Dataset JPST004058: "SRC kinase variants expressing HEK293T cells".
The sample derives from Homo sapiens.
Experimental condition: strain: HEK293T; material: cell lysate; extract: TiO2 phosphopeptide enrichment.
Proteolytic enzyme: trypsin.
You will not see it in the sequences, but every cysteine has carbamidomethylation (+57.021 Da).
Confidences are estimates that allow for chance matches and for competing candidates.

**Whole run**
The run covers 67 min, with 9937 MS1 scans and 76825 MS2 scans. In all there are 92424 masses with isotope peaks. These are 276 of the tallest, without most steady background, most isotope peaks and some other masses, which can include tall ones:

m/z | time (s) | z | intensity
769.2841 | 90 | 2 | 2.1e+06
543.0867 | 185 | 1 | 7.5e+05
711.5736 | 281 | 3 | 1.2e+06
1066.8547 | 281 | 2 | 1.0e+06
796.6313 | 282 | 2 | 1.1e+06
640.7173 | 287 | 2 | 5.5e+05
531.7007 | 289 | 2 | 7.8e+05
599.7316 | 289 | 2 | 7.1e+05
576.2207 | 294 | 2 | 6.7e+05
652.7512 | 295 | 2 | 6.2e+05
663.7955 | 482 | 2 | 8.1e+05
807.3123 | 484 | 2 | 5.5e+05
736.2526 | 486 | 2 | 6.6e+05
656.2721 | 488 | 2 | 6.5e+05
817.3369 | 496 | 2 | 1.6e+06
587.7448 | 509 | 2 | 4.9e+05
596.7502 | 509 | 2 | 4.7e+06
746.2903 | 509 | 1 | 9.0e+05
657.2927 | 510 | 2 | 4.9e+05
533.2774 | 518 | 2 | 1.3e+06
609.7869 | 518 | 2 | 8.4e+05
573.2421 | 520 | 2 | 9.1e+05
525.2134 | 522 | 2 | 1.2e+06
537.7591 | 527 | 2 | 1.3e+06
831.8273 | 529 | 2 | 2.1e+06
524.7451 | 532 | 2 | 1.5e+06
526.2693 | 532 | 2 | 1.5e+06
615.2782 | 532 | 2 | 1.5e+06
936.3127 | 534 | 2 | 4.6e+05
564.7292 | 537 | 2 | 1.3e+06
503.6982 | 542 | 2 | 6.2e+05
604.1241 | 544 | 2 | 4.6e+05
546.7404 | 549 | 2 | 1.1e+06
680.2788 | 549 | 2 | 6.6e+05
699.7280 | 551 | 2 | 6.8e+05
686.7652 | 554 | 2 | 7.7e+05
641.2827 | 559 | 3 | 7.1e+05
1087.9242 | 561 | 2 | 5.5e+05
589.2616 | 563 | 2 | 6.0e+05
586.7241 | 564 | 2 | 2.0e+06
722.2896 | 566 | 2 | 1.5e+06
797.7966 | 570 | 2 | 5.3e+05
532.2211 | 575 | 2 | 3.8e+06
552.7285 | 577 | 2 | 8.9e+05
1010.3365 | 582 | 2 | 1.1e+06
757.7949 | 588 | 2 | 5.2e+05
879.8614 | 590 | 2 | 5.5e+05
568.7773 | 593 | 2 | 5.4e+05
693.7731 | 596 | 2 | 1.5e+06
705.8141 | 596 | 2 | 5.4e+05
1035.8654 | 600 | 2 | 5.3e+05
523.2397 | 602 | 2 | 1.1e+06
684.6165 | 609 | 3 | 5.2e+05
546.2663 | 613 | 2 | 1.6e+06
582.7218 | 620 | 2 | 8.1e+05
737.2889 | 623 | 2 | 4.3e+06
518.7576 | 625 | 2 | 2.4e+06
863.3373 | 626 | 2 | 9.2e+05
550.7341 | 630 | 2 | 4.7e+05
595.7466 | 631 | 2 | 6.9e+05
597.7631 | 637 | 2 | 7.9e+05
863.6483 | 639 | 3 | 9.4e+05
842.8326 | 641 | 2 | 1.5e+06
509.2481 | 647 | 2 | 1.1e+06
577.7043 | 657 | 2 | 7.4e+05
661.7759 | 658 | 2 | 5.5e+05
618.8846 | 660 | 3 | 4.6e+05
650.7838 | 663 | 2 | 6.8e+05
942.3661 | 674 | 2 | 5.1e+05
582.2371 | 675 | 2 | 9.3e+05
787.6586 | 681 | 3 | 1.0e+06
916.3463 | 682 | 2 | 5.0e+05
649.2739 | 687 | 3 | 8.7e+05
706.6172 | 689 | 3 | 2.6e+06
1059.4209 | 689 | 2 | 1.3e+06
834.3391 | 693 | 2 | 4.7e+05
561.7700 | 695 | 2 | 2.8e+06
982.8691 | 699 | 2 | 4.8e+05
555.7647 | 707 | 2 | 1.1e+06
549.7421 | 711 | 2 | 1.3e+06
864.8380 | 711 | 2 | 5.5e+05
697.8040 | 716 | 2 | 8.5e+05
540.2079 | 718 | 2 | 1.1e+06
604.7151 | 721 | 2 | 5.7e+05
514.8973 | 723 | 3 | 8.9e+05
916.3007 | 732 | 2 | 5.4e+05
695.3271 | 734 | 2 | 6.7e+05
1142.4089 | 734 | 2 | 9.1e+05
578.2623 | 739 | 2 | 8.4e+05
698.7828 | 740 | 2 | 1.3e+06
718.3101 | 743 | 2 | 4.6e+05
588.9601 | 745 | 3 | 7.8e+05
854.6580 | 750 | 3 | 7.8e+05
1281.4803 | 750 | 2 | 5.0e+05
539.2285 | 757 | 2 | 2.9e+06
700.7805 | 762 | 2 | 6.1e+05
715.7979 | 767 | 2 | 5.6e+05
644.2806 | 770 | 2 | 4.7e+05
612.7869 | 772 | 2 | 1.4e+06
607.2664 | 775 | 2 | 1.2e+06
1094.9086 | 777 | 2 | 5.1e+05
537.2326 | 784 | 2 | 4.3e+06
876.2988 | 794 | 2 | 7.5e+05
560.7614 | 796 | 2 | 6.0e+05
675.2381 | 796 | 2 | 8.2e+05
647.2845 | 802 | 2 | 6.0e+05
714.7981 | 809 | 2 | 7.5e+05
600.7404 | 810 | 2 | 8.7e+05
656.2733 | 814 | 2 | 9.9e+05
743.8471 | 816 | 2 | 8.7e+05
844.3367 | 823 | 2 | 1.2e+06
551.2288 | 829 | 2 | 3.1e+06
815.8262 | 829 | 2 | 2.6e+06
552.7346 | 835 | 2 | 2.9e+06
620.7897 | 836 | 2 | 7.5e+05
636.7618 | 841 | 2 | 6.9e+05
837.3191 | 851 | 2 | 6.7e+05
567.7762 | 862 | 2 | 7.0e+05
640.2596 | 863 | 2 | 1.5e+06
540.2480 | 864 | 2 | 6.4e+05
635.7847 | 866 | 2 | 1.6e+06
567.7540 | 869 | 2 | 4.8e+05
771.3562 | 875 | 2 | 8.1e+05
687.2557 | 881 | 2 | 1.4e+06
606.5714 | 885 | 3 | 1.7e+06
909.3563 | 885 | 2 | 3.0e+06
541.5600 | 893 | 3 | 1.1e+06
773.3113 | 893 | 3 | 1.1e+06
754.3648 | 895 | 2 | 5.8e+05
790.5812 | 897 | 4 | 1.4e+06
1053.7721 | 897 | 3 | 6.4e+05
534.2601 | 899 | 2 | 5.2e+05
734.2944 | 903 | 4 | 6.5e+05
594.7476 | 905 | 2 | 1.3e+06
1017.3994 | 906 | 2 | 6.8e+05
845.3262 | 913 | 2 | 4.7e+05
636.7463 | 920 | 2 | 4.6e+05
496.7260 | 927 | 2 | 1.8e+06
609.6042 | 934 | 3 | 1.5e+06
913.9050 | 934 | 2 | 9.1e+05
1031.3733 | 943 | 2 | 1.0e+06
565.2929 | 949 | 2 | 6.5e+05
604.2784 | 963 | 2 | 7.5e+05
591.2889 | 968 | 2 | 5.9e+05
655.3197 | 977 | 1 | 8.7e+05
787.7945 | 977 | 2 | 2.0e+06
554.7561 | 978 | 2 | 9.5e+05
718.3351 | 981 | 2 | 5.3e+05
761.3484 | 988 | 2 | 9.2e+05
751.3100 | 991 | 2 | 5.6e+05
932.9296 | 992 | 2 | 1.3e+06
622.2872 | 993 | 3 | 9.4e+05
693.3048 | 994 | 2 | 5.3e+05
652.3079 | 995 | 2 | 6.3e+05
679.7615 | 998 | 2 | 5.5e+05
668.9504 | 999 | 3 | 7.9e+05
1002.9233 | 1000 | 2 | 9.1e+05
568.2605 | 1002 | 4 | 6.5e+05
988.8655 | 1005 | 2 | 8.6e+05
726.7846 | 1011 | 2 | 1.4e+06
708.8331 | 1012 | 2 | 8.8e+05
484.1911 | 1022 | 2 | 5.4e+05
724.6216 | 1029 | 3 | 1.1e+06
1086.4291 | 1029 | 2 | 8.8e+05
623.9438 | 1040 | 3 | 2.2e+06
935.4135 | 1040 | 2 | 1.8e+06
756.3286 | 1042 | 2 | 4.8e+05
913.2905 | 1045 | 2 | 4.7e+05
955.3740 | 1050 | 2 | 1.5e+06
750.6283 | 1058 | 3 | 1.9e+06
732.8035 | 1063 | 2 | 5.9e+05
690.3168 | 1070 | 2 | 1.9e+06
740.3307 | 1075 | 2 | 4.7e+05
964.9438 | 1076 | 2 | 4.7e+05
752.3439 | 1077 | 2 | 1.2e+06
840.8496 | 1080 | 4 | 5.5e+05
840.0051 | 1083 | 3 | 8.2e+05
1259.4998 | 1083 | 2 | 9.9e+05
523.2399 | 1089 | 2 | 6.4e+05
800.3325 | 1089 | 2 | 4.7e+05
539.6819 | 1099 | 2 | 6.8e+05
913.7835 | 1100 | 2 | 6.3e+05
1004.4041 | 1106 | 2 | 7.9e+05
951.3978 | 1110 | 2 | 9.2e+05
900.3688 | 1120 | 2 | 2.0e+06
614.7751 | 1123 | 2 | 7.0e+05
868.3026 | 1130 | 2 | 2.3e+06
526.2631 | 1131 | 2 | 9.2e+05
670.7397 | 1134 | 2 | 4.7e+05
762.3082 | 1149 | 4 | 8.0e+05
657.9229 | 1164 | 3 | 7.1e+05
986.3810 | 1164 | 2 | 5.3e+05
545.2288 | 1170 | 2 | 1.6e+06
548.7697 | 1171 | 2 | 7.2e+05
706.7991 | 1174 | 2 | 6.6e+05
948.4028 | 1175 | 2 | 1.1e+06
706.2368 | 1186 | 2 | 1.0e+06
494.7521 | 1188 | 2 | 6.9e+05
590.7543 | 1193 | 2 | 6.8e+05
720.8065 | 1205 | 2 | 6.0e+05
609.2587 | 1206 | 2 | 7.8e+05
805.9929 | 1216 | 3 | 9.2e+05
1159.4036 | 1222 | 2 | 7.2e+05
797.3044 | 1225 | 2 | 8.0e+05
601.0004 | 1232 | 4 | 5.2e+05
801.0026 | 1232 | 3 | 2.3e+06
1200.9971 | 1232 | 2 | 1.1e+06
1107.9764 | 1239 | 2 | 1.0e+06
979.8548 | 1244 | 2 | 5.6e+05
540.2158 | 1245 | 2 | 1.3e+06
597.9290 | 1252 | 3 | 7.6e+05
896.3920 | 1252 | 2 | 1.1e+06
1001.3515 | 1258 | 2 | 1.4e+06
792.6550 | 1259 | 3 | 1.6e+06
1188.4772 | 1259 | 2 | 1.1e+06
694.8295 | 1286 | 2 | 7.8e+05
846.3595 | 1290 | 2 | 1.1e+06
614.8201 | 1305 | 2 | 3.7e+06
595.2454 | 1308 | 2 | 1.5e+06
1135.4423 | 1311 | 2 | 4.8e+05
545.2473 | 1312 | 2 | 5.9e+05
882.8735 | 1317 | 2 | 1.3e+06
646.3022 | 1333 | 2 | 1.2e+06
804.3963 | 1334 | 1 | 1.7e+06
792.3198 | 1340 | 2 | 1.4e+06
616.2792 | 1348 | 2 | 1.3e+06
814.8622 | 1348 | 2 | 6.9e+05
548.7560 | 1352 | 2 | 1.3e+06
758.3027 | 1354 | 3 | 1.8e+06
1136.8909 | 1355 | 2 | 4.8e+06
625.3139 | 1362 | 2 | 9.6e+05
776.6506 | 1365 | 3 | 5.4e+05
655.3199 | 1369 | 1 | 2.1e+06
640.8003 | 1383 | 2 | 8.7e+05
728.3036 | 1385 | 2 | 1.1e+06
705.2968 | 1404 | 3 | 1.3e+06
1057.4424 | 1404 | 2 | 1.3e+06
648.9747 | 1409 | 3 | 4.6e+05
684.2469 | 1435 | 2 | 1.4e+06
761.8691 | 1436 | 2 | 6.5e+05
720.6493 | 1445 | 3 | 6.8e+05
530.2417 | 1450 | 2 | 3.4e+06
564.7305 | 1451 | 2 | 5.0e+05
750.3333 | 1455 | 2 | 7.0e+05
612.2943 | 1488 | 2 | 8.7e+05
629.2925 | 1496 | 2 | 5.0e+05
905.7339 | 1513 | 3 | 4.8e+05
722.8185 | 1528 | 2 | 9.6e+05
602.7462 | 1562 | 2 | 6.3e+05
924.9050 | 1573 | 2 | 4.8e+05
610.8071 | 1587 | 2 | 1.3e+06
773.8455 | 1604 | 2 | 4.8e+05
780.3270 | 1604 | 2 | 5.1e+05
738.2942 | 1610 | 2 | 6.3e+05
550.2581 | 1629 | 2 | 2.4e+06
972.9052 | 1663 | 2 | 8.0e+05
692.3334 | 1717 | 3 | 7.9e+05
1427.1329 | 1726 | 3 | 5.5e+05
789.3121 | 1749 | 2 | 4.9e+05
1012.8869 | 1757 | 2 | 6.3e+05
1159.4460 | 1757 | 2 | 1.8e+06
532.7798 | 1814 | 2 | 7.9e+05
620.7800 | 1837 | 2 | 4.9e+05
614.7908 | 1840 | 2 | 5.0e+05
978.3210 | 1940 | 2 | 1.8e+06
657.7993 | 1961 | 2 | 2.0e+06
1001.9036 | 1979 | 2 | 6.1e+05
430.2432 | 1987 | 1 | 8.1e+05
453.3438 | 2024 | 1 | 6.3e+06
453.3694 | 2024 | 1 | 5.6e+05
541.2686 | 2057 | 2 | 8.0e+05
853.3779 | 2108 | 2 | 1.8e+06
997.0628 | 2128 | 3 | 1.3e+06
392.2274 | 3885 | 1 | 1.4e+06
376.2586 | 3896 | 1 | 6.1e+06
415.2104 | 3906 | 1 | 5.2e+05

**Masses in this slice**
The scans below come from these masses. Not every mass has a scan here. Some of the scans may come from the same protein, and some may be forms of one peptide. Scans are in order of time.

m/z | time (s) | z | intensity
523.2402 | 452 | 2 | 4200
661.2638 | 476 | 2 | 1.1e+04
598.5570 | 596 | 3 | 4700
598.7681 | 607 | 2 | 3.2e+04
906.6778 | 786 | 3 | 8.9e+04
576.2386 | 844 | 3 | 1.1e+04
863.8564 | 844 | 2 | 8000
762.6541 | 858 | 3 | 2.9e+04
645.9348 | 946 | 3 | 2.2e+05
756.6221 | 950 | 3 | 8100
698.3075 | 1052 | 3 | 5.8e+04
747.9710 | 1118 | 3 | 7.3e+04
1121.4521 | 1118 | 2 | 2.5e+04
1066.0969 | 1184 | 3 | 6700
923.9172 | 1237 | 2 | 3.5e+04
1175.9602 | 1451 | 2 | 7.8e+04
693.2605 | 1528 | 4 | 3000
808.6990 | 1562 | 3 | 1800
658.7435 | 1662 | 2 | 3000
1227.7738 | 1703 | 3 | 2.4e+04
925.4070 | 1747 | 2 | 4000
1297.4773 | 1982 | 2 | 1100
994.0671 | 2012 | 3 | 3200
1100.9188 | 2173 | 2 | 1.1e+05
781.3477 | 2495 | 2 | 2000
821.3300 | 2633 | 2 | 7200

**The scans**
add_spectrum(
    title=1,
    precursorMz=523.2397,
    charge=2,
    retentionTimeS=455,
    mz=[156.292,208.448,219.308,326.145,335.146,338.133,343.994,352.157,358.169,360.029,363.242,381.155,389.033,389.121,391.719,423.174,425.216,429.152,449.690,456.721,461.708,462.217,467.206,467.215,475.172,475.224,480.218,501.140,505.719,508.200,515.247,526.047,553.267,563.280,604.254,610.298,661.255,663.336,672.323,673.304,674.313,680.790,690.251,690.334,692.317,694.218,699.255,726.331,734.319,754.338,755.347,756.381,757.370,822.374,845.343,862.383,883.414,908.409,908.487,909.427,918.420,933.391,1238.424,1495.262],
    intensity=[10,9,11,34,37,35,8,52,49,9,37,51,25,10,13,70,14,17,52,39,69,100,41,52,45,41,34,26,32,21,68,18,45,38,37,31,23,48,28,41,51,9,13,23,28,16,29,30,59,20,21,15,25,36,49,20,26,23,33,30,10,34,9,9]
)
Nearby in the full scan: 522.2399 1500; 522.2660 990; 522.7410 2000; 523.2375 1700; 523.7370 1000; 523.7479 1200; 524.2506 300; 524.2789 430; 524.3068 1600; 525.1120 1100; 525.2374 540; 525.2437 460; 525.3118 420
Annotated peaks: 326.145 = b3, 338.133 = y3-H2O, 352.157 = y6-NH3^2, 425.216 = b4, 461.708 = b8-H2O^2, 553.267 = b5, 672.323 = b6-H2O, 673.304 = b6-NH3, 690.334 = b6, 908.409 = y8
What it could be:
  HSTVQHSYS 0.99
From: Desmoglein-2 (DSG2, Q14126)

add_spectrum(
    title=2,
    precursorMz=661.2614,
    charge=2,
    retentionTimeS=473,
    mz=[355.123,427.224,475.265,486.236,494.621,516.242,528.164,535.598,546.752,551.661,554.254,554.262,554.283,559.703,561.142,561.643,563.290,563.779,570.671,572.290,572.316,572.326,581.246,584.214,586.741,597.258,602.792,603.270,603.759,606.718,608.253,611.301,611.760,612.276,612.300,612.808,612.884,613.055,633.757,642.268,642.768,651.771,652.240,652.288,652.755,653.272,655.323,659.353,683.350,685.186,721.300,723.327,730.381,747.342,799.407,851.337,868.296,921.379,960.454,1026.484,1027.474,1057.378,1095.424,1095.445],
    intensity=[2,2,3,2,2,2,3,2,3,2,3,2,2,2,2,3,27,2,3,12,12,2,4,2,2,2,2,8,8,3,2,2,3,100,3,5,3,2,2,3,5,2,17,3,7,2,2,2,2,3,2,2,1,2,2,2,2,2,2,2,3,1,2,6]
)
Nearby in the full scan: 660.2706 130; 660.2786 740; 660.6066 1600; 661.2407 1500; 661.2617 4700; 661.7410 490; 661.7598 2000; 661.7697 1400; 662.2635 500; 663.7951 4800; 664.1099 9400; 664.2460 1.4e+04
Annotated peaks: 475.265 = y4, 572.316 = y5, 612.276 = parent-H3PO4^2, 652.240 = b6-H3PO4, 652.755 = parent-NH3^2, 659.353 = y6, 730.381 = y7, 921.379 = b9-H3PO4, 1095.445 = y10-H3PO4
What it could be:
  KS[Phospho]S[Phospho]EASPTAQR 0.65
  KSS[Phospho]EAS[Phospho]PTAQR 0.20
  KS[Phospho]SEAS[Phospho]PTAQR 0.15
Same sequence; the site is what is uncertain.
From: BRCA1-associated protein (BRAP, Q7Z569)

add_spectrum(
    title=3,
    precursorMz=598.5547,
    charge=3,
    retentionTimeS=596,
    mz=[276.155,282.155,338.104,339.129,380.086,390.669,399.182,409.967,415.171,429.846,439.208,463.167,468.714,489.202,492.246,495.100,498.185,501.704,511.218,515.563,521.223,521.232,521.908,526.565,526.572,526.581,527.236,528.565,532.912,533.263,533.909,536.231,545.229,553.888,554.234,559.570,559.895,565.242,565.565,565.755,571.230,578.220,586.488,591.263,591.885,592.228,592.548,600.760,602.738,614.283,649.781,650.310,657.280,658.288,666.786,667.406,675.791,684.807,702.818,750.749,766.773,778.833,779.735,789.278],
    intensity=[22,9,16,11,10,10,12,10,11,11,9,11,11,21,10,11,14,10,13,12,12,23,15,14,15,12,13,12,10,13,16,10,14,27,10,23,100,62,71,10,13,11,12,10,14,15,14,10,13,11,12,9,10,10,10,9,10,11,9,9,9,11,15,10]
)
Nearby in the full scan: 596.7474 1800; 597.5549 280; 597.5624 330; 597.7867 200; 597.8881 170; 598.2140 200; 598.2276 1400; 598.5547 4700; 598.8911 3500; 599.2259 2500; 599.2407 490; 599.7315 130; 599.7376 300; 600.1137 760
Annotated peaks: 276.155 = y2, 380.086 = b3-H3PO4, 501.704 = y8^2, 565.755 = y9^2, 592.548 = parent-H2O^3, 600.760 = y10-NH3^2, 657.280 = y5, 750.749 = b12-H2O^2
What it could be:
  ET[Phospho]S[Phospho]VSKEDTDHEEK 0.45
  ETS[Phospho]VS[Phospho]KEDTDHEEK 0.30
  ET[Phospho]SVS[Phospho]KEDTDHEEK 0.15
Same sequence; the site is what is uncertain.
From: PC4 and SFRS1-interacting protein (PSIP1, O75475)

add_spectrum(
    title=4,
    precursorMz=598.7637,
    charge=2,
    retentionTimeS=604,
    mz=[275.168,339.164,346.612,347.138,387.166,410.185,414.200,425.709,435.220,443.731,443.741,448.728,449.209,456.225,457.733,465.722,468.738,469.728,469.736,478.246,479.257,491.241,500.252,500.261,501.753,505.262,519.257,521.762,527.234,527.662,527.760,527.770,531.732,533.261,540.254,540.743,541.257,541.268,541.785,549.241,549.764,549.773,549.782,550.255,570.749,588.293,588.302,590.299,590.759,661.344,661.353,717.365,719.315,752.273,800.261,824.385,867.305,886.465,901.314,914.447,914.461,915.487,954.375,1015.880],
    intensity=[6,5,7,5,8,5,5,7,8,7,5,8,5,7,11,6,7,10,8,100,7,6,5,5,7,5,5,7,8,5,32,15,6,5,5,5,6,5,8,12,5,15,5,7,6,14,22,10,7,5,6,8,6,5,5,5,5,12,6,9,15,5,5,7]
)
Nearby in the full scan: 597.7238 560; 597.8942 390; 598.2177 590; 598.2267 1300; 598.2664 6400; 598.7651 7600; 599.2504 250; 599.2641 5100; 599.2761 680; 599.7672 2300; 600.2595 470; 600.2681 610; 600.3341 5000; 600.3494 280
Annotated peaks: 275.168 = y2, 448.728 = y8-H2O^2, 457.733 = y8^2, 491.241 = y4, 549.773 = parent-H3PO4^2, 588.302 = y5, 824.385 = b8-H3PO4, 914.461 = y8
What it could be:
  TT[Phospho]PTQPSEQK 0.65
  T[Phospho]TPTQPSEQK 0.25
Same sequence; the site is what is uncertain.
From: SR-related and CTD-associated factor 4 (SCAF4, O95104)

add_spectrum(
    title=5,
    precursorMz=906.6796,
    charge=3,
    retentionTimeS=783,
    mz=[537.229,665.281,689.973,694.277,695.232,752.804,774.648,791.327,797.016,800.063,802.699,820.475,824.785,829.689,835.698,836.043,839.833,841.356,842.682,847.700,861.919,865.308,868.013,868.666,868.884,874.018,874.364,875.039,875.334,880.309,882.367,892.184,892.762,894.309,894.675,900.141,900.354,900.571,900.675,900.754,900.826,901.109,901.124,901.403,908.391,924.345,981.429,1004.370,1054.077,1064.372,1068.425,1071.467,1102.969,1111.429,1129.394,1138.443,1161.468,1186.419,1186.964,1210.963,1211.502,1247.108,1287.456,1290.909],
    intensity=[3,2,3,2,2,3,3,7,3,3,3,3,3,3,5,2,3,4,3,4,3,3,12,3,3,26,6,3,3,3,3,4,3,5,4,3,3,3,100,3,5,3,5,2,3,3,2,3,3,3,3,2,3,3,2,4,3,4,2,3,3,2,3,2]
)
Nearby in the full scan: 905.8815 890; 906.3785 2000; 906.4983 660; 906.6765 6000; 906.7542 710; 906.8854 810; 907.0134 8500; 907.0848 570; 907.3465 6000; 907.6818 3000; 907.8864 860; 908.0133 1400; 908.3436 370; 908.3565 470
Annotated peaks: 665.281 = y11^2, 694.277 = b6-H3PO4, 695.232 = b11^2, 791.327 = y13^2, 874.018 = parent-H3PO4^3, 900.675 = parent-H2O^3, 1064.372 = b17^2, 1071.467 = y9, 1111.429 = y18^2, 1186.419 = b19^2, 1186.964 = b20-H3PO4^2
What it could be:
  ETS[Phospho]VS[Phospho]KEDTDHEEKAS[Phospho]NEDVTK 0.20
  ET[Phospho]SVS[Phospho]KEDTDHEEKAS[Phospho]NEDVTK 0.10
  ETS[Phospho]VS[Phospho]KEDTDHEEKASNEDVT[Phospho]K 0.05
Same sequence; the site is what is uncertain.
From: PC4 and SFRS1-interacting protein (PSIP1, O75475), if the peptide is right

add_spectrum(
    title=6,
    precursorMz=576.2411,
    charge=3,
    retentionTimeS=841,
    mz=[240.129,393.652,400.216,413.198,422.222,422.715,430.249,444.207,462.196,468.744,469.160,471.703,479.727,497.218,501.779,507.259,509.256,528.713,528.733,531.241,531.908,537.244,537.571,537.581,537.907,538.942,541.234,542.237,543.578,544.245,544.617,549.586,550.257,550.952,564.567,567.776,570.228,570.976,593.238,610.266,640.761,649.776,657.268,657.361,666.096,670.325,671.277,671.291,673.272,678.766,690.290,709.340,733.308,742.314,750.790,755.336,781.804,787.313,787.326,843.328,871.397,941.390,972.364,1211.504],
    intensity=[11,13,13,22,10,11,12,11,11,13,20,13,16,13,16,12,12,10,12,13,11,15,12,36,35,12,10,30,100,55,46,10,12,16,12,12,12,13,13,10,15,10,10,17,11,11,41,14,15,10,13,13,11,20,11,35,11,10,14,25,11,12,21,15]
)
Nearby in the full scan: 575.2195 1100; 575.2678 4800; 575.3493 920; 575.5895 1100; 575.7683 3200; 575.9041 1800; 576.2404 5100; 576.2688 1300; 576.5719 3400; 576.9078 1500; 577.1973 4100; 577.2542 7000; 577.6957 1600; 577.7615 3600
Annotated peaks: 393.652 = y6^2, 462.196 = y7^2, 542.237 = y4, 543.578 = parent-H3PO4^3, 570.228 = parent-H2O^3, 593.238 = b8^2, 657.268 = y5, 781.804 = y11-NH3^2, 787.313 = b5-NH3, 941.390 = b6
What it could be:
  FRY[Phospho]KEHEDGYM[Oxidation]R 0.90
From: Histone H4 transcription factor (HINFP, Q9BQA5)

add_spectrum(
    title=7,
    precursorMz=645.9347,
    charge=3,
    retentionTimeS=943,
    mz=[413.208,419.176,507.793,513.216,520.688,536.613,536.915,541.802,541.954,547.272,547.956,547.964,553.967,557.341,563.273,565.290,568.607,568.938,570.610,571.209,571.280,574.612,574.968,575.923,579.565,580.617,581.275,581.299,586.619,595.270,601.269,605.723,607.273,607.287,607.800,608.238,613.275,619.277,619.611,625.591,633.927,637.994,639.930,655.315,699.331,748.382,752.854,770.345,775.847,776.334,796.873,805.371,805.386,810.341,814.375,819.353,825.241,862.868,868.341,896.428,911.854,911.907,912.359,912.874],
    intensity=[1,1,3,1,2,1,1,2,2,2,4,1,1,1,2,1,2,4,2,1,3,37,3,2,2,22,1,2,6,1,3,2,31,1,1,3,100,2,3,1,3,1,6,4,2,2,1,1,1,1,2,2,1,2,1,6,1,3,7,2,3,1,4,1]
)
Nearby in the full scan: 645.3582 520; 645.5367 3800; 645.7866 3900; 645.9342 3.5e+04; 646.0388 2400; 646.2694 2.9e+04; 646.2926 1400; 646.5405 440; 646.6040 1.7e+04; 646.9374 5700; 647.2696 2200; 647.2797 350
Annotated peaks: 520.688 = y8^2, 547.272 = b10-H2O^2, 557.341 = b5, 571.209 = y9^2, 605.723 = y10-H3PO4^2, 608.238 = y15^3, 613.275 = parent-H3PO4^3, 639.930 = parent-H2O^3, 655.315 = b12-H3PO4^2, 819.353 = y14-H3PO4^2, 825.241 = y6, 862.868 = y15-H3PO4^2, 868.341 = y14^2, 896.428 = b8, 911.854 = y15^2, 912.359 = y15^2 iso1
What it could be:
  LSSLRAS[Phospho]TSKS[Phospho]ES[Phospho]SQK 0.20
  LSSLRAS[Phospho]TSKS[Phospho]ESS[Phospho]QK 0.20
  LSSLRAS[Phospho]TS[Phospho]KSES[Phospho]SQK 0.15
  LSSLRAS[Phospho]TS[Phospho]KSESS[Phospho]QK 0.10
Same sequence; the site is what is uncertain.
From: Small ribosomal subunit protein eS6 (RPS6, P62753), if the peptide is right

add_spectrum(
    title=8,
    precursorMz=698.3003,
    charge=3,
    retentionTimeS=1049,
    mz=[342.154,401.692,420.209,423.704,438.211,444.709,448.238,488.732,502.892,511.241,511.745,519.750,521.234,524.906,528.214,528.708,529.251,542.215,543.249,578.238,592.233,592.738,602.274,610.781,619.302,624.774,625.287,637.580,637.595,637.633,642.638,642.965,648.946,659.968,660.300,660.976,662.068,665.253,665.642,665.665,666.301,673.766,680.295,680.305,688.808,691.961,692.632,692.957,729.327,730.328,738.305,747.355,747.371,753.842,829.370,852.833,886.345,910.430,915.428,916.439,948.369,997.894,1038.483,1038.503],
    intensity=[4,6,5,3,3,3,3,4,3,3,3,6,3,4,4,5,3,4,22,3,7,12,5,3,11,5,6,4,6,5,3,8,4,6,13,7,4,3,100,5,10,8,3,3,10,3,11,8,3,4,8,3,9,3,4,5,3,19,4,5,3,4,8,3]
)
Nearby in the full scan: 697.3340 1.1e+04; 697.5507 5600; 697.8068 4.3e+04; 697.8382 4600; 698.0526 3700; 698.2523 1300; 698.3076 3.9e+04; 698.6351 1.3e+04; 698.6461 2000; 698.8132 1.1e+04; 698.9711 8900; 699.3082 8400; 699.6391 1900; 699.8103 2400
Annotated peaks: 420.209 = y4, 511.241 = y9-NH3^2, 511.745 = y9-NH3^2 iso1, 519.750 = y9^2, 528.214 = b9^2, 543.249 = b10-H3PO4^2, 592.233 = b10^2, 602.274 = y6-NH3, 619.302 = y6, 624.774 = b11-H3PO4^2, 625.287 = b6-H3PO4, 642.638 = y17^3, 665.253 = b11-NH3^2, 665.642 = parent-H3PO4^3, 673.766 = b11^2, 688.808 = b12-H3PO4^2, 692.632 = parent-NH3^3, 729.327 = y13^2, 730.328 = y7-NH3, 747.371 = y7, 829.370 = b8-H3PO4, 886.345 = b15-NH3^2, 910.430 = y8, 1038.483 = y9
What it could be:
  S[Phospho]PPHHSGFQQYQQADASK 0.75
  SPPHHS[Phospho]GFQQYQQADASK 0.15
Same sequence; the site is what is uncertain.
From: Nonsense-mediated mRNA decay factor SMG7 (SMG7, Q92540)

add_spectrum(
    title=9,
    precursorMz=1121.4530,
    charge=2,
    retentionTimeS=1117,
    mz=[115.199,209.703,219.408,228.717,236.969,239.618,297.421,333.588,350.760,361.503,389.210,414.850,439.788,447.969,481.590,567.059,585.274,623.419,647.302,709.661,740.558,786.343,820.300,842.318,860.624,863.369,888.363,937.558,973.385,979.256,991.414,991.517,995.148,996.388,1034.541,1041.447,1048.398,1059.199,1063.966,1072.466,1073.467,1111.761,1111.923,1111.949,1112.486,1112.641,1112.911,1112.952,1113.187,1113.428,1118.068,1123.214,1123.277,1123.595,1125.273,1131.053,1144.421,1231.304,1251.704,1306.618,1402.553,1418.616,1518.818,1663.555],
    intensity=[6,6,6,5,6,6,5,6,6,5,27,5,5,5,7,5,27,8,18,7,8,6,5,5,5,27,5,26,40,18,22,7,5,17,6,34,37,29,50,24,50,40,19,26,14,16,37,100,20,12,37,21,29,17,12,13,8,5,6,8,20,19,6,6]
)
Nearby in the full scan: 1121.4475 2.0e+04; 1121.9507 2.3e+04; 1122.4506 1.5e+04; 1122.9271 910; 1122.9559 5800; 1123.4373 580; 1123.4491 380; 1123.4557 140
Annotated peaks: 389.210 = y3, 647.302 = y5, 863.369 = y7, 1048.398 = b17^2, 1072.466 = parent-H3PO4^2, 1112.952 = parent-NH3^2, 1402.553 = y11, 1418.616 = y12-H3PO4
What it could be:
  ETQTHENMS[Phospho]QLSEEEQNK 0.85
From: Kanadaptin (SLC4A1AP, Q9BWU0)

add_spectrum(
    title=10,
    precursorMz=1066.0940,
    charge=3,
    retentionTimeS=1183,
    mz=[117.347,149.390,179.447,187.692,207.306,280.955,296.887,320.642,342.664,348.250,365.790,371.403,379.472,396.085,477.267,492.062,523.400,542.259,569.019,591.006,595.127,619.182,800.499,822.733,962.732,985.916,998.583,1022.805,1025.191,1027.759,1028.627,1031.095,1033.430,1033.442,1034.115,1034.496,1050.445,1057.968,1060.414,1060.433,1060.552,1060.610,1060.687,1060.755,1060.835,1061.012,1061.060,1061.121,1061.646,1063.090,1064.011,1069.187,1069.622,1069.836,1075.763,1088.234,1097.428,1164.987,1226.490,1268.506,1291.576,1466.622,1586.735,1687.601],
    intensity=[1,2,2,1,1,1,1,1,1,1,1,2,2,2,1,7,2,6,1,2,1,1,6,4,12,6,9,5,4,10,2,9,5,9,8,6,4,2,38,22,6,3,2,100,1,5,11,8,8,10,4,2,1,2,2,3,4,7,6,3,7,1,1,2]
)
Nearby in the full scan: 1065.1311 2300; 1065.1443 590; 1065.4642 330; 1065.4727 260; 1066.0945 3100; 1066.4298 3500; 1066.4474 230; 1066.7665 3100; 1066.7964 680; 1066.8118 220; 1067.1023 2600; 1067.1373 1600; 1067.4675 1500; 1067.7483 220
Annotated peaks: 542.259 = y4, 985.916 = y16^2, 1033.442 = parent-H3PO4^3, 1050.445 = y17^2, 1057.968 = b19^2, 1060.414 = parent-NH3^3, 1097.428 = b10, 1226.490 = b11
What it could be:
  QS[Phospho]NASSDVEVEEKETSVSKEDT[Phospho]DHEEK 0.15
  QS[Phospho]NASSDVEVEEKETSVS[Phospho]KEDTDHEEK 0.10
  QS[Phospho]NASSDVEVEEKETS[Phospho]VSKEDTDHEEK 0.05
  QSNAS[Phospho]SDVEVEEKETSVSKEDT[Phospho]DHEEK 0.05
Same sequence; the site is what is uncertain.
From: PC4 and SFRS1-interacting protein (PSIP1, O75475), if the peptide is right

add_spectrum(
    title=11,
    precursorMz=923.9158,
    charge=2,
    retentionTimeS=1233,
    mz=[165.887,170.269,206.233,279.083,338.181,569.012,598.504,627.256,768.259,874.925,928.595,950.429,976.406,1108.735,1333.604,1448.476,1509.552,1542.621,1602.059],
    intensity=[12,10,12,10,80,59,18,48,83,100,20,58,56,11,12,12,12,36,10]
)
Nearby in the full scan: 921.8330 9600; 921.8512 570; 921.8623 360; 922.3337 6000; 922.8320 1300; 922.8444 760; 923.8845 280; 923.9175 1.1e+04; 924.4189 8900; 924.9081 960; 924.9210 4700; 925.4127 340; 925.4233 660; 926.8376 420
Annotated peaks: 338.181 = b3, 874.925 = parent-H3PO4^2, 976.406 = b9, 1542.621 = b14
What it could be:
  HLSTPSSVS[Phospho]PEPQDSAK 0.20
  HLST[Phospho]PSSVSPEPQDSAK 0.10
  HLSTPSS[Phospho]VSPEPQDSAK 0.10
  HLSTPSSVSPEPQDS[Phospho]AK 0.10
Same sequence; the site is what is uncertain.
From: Rho guanine nucleotide exchange factor 12 (ARHGEF12, Q9NZN5), if the peptide is right

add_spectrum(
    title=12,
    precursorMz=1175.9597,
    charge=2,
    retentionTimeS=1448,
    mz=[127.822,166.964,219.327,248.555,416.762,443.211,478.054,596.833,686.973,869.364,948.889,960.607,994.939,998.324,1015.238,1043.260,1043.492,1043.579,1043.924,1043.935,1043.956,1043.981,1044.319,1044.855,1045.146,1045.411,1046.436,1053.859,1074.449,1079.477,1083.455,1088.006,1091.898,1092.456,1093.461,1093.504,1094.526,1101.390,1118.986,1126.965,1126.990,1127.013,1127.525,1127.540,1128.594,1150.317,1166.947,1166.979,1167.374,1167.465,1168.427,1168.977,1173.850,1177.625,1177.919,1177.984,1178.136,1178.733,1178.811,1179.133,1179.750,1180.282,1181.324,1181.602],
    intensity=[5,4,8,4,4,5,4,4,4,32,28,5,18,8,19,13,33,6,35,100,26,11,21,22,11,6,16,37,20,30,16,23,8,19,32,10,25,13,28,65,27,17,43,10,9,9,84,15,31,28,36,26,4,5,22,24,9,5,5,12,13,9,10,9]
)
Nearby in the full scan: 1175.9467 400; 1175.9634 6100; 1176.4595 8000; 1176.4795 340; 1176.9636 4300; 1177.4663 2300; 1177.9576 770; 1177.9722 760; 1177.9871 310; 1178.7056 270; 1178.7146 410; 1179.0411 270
Annotated peaks: no assignments
What it could be: no reliable match

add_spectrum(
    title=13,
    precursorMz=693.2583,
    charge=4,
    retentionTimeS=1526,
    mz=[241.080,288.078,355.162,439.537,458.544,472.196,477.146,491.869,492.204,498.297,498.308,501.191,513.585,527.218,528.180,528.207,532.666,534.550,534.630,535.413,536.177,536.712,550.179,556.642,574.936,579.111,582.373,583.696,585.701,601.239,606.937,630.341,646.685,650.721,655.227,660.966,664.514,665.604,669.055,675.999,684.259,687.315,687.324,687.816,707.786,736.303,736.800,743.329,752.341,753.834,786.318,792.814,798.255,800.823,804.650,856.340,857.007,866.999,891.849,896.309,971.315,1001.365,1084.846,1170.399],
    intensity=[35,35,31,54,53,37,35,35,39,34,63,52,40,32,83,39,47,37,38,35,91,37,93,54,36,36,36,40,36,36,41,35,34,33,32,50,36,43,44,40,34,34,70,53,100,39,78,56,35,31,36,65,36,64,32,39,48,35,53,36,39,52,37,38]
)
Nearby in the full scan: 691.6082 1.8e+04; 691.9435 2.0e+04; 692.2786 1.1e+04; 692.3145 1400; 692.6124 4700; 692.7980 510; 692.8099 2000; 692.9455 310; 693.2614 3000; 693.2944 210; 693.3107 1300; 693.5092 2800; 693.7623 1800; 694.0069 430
Annotated peaks: 288.078 = b3, 355.162 = int AEGP, 472.196 = y11^3, 477.146 = b8-NH3^2, 498.308 = y4, 501.191 = b9-H3PO4^2, 527.218 = b5-H2O, 536.712 = b10-H3PO4^2, 550.179 = b9^2, 585.701 = b10^2, 601.239 = b11-H3PO4^2, 687.315 = y12-H3PO4^2, 687.816 = y12-H3PO4^2 iso1, 707.786 = y11^2, 736.303 = y12^2, 800.823 = y13^2, 891.849 = y15-H2O^2, 1001.365 = b9-H3PO4, 1170.399 = b10
What it could be:
  DGDEKT[Phospho]DEEAEGPYS[Phospho]DNEMLTHK 0.45
  DGDEKT[Phospho]DEEAEGPY[Phospho]SDNEMLTHK 0.40
Same sequence; the site is what is uncertain.
From: Receptor expression-enhancing protein 3 (REEP3, Q6NUK4)

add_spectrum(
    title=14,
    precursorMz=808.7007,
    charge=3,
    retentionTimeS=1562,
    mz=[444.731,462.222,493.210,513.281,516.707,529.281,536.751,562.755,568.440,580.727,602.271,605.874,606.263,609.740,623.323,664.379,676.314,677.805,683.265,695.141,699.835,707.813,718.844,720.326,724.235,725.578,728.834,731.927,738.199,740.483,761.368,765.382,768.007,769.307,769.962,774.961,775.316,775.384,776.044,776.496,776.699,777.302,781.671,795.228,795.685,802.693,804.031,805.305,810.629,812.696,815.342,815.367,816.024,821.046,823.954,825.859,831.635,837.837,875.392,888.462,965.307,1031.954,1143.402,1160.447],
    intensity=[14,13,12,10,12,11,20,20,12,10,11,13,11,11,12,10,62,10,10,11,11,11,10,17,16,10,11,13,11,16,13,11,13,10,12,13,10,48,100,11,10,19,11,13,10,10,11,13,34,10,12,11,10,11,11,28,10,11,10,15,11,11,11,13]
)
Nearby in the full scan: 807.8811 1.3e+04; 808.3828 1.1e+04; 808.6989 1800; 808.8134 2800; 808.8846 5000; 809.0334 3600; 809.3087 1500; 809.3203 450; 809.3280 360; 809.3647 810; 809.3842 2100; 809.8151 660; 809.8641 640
Annotated peaks: 444.731 = y8^2, 536.751 = b10^2, 676.314 = y6, 775.384 = y7, 776.044 = parent-H3PO4^3, 802.693 = parent-H2O^3, 875.392 = y17-H2O^2, 888.462 = y8
What it could be:
  ELEREESGAAES[Phospho]PALVTPDSEK 0.55
From: Protein KTI12 homolog (KTI12, Q96EK9), if the peptide is right

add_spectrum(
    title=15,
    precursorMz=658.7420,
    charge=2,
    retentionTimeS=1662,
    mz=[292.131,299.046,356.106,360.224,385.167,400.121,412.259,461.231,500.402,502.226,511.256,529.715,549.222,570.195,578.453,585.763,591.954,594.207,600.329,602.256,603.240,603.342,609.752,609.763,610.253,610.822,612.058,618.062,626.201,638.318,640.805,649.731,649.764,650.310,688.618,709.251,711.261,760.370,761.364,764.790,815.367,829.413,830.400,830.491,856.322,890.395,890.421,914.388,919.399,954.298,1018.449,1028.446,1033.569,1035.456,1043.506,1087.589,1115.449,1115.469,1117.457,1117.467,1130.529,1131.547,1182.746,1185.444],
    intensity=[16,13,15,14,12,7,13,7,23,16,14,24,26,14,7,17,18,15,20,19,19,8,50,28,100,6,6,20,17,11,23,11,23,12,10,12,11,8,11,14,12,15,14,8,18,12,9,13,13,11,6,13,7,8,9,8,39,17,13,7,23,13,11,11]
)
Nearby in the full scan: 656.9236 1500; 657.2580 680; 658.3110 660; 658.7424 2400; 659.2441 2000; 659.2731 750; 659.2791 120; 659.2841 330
Annotated peaks: 299.046 = b2, 609.752 = parent-H3PO4^2, 649.731 = parent-H2O^2, 709.251 = b6-H3PO4, 856.322 = b7-H3PO4, 954.298 = b7, 1018.449 = y8, 1185.444 = y9
What it could be:
  MS[Phospho]EESYFESK 0.40
  MSEES[Phospho]YFESK 0.25
  MSEESYFES[Phospho]K 0.15
  MSEESY[Phospho]FESK 0.05
Same sequence; the site is what is uncertain.
From: Isoform ZAKbeta of Mitogen-activated protein kinase kinase kinase 20 (MAP3K20, Q9NYL2-2)

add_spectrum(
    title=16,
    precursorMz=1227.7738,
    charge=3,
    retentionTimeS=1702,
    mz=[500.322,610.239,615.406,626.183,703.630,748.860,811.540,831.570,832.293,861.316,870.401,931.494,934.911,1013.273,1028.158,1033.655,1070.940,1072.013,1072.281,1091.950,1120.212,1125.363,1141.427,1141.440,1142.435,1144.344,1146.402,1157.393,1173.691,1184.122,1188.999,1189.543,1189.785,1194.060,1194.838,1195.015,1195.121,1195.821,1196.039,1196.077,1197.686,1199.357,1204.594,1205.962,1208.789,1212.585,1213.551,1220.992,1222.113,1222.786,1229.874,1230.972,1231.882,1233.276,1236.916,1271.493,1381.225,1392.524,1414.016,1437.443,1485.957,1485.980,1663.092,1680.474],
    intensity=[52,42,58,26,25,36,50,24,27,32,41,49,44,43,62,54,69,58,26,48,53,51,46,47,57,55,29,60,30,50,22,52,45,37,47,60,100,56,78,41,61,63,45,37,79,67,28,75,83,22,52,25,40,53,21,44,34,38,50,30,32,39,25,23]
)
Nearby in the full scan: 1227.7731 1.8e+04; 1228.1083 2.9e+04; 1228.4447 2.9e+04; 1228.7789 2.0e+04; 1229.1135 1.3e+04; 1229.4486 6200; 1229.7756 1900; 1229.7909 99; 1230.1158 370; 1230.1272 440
Annotated peaks: 500.322 = y4, 811.540 = y7, 870.401 = y15^2, 934.911 = y16^2, 1195.121 = parent-H3PO4^3, 1205.962 = y20^2, 1222.113 = parent-NH3^3, 1392.524 = y23^2, 1680.474 = b13-H2O
What it could be:
  EVEEDS[Phospho]EDEEMS[Phospho]EDEEDDS[Phospho]SGEEVVIPQKK 0.25
  EVEEDS[Phospho]EDEEMS[Phospho]EDEEDDSS[Phospho]GEEVVIPQKK 0.20
  EVEEDS[Phospho]EDEEMSEDEEDDS[Phospho]S[Phospho]GEEVVIPQKK 0.10
Same sequence; the site is what is uncertain.
From: Nucleolin (NCL, P19338), if the peptide is right

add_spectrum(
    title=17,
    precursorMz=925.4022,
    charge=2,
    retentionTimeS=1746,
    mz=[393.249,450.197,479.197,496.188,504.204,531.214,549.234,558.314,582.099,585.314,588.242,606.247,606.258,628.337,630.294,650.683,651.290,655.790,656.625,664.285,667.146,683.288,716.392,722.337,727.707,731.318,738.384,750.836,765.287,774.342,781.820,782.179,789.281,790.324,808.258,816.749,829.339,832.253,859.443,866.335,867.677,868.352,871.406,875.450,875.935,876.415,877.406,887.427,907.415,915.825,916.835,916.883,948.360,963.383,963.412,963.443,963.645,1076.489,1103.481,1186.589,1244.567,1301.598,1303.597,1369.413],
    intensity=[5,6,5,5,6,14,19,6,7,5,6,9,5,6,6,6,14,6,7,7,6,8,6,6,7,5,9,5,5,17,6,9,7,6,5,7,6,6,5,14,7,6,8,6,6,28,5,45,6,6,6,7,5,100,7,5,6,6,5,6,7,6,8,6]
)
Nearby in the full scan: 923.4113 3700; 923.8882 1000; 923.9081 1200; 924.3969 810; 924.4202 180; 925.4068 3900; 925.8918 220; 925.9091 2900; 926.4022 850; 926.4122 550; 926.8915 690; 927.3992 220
Annotated peaks: 531.214 = b5-H2O, 549.234 = b5, 588.242 = b6-H2O, 606.247 = b6, 651.290 = y12^2, 750.836 = y14^2, 765.287 = y6, 774.342 = b8, 866.335 = y7, 876.415 = parent-H3PO4^2, 887.427 = b9, 916.883 = parent-NH3^2, 963.383 = y8, 1244.567 = y11, 1301.598 = y12
What it could be:
  FSDQAGPAIPTSNSY[Phospho]SK 0.80
From: a variant or close relative of Serine/threonine-protein kinase MARK2 (MARK2, Q7KZI7), if the peptide is right

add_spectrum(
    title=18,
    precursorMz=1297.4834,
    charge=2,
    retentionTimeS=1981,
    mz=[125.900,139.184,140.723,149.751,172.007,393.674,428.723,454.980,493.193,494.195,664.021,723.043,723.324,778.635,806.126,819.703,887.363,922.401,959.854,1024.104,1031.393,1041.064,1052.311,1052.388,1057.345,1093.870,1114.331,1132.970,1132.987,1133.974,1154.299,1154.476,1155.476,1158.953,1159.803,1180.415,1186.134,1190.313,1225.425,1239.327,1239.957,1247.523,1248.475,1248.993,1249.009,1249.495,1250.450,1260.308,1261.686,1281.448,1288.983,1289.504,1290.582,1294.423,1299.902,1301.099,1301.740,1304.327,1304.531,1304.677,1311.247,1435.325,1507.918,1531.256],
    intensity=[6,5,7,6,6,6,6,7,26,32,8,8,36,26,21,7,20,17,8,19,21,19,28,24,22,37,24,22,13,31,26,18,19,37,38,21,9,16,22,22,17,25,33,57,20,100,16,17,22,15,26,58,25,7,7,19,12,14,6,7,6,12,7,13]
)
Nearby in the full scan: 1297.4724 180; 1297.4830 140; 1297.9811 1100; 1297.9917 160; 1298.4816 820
Annotated peaks: 493.193 = b4, 723.324 = y6, 1052.311 = b8, 1154.476 = y10, 1155.476 = y10 iso1, 1239.957 = y20^2, 1248.475 = parent-H3PO4^2, 1288.983 = parent-NH3^2
What it could be:
  DYDVY[Phospho]SDNDICSQESEDNFAK 0.75
  DYDVYSDNDICSQES[Phospho]EDNFAK 0.05
Same sequence; the site is what is uncertain.
From: Zinc finger CCCH domain-containing protein 8 (ZC3H8, Q8N5P1), if the peptide is right

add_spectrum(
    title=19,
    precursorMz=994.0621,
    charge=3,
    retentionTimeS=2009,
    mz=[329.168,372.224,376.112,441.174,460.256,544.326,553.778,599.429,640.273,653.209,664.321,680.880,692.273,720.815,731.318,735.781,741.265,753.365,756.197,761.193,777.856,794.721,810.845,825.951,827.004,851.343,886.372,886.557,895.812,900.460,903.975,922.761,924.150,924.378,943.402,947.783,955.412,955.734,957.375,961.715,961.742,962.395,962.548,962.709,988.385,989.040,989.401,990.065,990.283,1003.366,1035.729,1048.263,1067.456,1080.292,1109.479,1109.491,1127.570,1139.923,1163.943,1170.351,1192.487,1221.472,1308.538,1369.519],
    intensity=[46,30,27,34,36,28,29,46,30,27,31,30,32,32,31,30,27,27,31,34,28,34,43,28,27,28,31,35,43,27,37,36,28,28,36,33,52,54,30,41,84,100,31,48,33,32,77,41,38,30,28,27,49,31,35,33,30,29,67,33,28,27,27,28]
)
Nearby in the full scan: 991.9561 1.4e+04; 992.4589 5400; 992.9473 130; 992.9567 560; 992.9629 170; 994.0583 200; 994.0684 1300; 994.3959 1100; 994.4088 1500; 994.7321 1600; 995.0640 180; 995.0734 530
Annotated peaks: 372.224 = y3, 441.174 = b4, 900.460 = y8, 957.375 = b18^2, 988.385 = parent-NH3^3, 1003.366 = b10-H2O, 1067.456 = y9, 1139.923 = b21^2, 1221.472 = b12
What it could be:
  SHSESAS[Phospho]PSALSSS[Phospho]PNNLS[Phospho]PTGWSQPK 0.15
  SHSESAS[Phospho]PS[Phospho]ALSSSPNNLS[Phospho]PTGWSQPK 0.10
Same sequence; the site is what is uncertain.
From: RAF proto-oncogene serine/threonine-protein kinase (RAF1, P04049), if the peptide is right

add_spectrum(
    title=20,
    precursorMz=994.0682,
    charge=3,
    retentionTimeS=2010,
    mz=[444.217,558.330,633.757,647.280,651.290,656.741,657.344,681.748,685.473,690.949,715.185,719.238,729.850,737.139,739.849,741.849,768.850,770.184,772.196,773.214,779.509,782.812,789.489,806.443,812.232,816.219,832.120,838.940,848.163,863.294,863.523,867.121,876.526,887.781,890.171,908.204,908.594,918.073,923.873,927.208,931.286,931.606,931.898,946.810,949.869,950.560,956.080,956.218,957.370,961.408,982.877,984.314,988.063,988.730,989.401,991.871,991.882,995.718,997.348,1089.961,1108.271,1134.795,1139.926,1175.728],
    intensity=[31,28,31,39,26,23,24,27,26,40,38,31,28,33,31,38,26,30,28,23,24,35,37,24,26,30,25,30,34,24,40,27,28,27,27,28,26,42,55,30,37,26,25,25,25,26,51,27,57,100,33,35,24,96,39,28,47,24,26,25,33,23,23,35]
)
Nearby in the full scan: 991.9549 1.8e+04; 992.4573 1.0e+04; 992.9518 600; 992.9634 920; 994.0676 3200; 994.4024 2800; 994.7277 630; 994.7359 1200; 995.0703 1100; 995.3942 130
Annotated peaks: no assignments
What it could be: unknown

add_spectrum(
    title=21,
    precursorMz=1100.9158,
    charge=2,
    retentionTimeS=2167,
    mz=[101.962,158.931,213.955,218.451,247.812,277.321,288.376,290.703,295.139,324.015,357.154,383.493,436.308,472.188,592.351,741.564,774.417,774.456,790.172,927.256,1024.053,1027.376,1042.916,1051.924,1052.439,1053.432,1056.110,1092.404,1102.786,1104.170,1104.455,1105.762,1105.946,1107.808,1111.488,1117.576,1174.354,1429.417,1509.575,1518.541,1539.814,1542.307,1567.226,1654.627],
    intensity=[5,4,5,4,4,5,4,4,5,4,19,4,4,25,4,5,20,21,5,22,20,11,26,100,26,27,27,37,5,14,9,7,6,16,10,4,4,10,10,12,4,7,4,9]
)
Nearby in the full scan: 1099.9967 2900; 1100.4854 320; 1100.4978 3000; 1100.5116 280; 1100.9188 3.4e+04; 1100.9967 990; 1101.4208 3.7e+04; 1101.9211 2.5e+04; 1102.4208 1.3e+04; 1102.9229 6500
Annotated peaks: 357.154 = b3, 472.188 = b4, 1051.924 = parent-H3PO4^2, 1092.404 = parent-NH3^2, 1111.488 = y8, 1654.627 = y13-H2O
What it could be:
  MPQDGSDDEDEEWPT[Phospho]LEK 0.55
From: Bystin (BYSL, Q13895), if the peptide is right

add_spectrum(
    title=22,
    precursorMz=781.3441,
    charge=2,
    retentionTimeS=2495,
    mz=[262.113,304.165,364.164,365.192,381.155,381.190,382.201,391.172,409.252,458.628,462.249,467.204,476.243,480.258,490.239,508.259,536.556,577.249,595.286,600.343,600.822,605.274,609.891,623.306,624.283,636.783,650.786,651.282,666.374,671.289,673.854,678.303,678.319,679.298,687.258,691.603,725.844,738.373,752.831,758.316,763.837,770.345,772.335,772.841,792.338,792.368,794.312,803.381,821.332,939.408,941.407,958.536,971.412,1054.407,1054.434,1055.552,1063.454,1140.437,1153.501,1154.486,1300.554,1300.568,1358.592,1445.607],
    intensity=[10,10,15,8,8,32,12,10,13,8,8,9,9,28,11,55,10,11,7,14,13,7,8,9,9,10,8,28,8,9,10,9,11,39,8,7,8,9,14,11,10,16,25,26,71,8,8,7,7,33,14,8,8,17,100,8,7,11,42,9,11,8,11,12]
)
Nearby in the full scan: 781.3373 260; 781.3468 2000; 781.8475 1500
Annotated peaks: 304.165 = int GFV, 391.172 = b4-H2O, 480.258 = a5, 490.239 = b5-H2O, 508.259 = b5, 577.249 = y10^2, 605.274 = b6-H2O, 650.786 = y11^2, 678.303 = y6, 679.298 = y12^2, 752.831 = y13^2, 770.345 = b7, 772.335 = parent-H2O^2, 772.841 = parent-NH3^2, 792.338 = y7, 939.408 = y8, 971.412 = b9, 1054.434 = y9, 1153.501 = y10, 1300.568 = y11
What it could be:
  GFGFVDFNSEEDAK 0.99
From: Nucleolin (NCL, P19338)

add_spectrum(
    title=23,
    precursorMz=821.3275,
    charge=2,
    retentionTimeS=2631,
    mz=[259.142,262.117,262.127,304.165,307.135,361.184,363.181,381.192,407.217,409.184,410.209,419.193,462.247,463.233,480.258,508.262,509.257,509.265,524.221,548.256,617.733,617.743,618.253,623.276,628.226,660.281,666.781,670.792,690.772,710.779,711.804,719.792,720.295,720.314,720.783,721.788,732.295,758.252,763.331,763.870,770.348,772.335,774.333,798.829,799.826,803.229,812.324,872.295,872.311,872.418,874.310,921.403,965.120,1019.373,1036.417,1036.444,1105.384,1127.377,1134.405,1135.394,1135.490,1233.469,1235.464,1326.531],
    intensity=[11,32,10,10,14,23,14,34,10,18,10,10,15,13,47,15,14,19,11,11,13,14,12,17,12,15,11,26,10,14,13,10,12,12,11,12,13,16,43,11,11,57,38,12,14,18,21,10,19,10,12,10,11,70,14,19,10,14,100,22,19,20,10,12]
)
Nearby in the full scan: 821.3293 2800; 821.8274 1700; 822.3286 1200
Relative to scan 22, the neutral mass is about 79.97 Da heavier. The peaks in common include that scan's b5 and b7. Shifted by that mass: scan 22's y6 to 758.252, y7 to 872.311, y8 to 1019.373, y9 to 1134.405, y10 to 1233.469.
Annotated peaks: 262.117 = b3, 304.165 = int GFV, 381.192 = a4, 409.184 = b4, 419.193 = int GFVD, 480.258 = a5, 508.262 = b5, 623.276 = b6, 660.281 = y6-H3PO4, 690.772 = y11^2, 710.779 = y12-NH3^2, 758.252 = y6, 770.348 = b7, 772.335 = parent-H3PO4^2, 774.333 = y7-H3PO4, 812.324 = parent-H2O^2, 872.311 = y7, 921.403 = y8-H3PO4, 1019.373 = y8, 1036.417 = y9-H3PO4, 1134.405 = y9, 1135.490 = y10-H3PO4, 1233.469 = y10, 1326.531 = b12-H3PO4
What it could be:
  GFGFVDFNS[Phospho]EEDAK 0.99
From: Nucleolin (NCL, P19338)

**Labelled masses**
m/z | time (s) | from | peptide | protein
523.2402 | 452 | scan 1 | HSTVQHSYS | DSG2
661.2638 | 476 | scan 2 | KS[Phospho]S[Phospho]EASPTAQR (site uncertain) | BRAP
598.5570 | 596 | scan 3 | ET[Phospho]S[Phospho]VSKEDTDHEEK (site uncertain) | PSIP1
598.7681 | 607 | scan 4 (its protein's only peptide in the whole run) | TT[Phospho]PTQPSEQK (site uncertain) | SCAF4 (rests on one peptide)
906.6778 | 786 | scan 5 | ETS[Phospho]VS[Phospho]KEDTDHEEKAS[Phospho]NEDVTK (only a guess) | PSIP1, if the peptide is right
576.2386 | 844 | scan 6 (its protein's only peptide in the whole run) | FRY[Phospho]KEHEDGYM[Oxidation]R | HINFP (rests on one peptide)
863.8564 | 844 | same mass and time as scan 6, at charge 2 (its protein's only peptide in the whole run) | FRY[Phospho]KEHEDGYM[Oxidation]R | HINFP (rests on one peptide)
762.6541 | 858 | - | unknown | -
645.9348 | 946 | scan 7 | LSSLRAS[Phospho]TSKS[Phospho]ES[Phospho]SQK (only a guess) | RPS6, if the peptide is right
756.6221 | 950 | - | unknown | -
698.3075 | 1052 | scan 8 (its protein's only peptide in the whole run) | S[Phospho]PPHHSGFQQYQQADASK (site uncertain) | SMG7 (rests on one peptide)
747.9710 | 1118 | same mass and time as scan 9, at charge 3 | ETQTHENMS[Phospho]QLSEEEQNK | SLC4A1AP
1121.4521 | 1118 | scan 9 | ETQTHENMS[Phospho]QLSEEEQNK | SLC4A1AP
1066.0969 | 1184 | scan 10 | QS[Phospho]NASSDVEVEEKETSVSKEDT[Phospho]DHEEK (only a guess) | PSIP1, if the peptide is right
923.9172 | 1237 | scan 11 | HLSTPSSVS[Phospho]PEPQDSAK (only a guess) | ARHGEF12, if the peptide is right
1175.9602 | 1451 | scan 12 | unknown | -
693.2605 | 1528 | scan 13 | DGDEKT[Phospho]DEEAEGPYS[Phospho]DNEMLTHK (site uncertain) | REEP3
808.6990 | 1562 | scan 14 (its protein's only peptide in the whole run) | ELEREESGAAES[Phospho]PALVTPDSEK (uncertain) | KTI12, if the peptide is right (rests on one peptide)
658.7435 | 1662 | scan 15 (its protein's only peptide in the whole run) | MS[Phospho]EESYFESK (site uncertain) | MAP3K20 (rests on one peptide)
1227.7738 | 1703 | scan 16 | EVEEDS[Phospho]EDEEMS[Phospho]EDEEDDS[Phospho]SGEEVVIPQKK (only a guess) | NCL, if the peptide is right
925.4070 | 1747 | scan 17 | FSDQAGPAIPTSNSY[Phospho]SK (uncertain) | a variant or close relative of MARK2, if the peptide is right
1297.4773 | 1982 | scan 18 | DYDVY[Phospho]SDNDICSQESEDNFAK (uncertain) | ZC3H8, if the peptide is right
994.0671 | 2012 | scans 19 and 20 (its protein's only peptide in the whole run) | SHSESAS[Phospho]PSALSSS[Phospho]PNNLS[Phospho]PTGWSQPK (only a guess) | RAF1, if the peptide is right (rests on one peptide)
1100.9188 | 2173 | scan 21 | MPQDGSDDEDEEWPT[Phospho]LEK (uncertain) | BYSL, if the peptide is right
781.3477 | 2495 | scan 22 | GFGFVDFNSEEDAK | NCL
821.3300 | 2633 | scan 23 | GFGFVDFNS[Phospho]EEDAK | NCL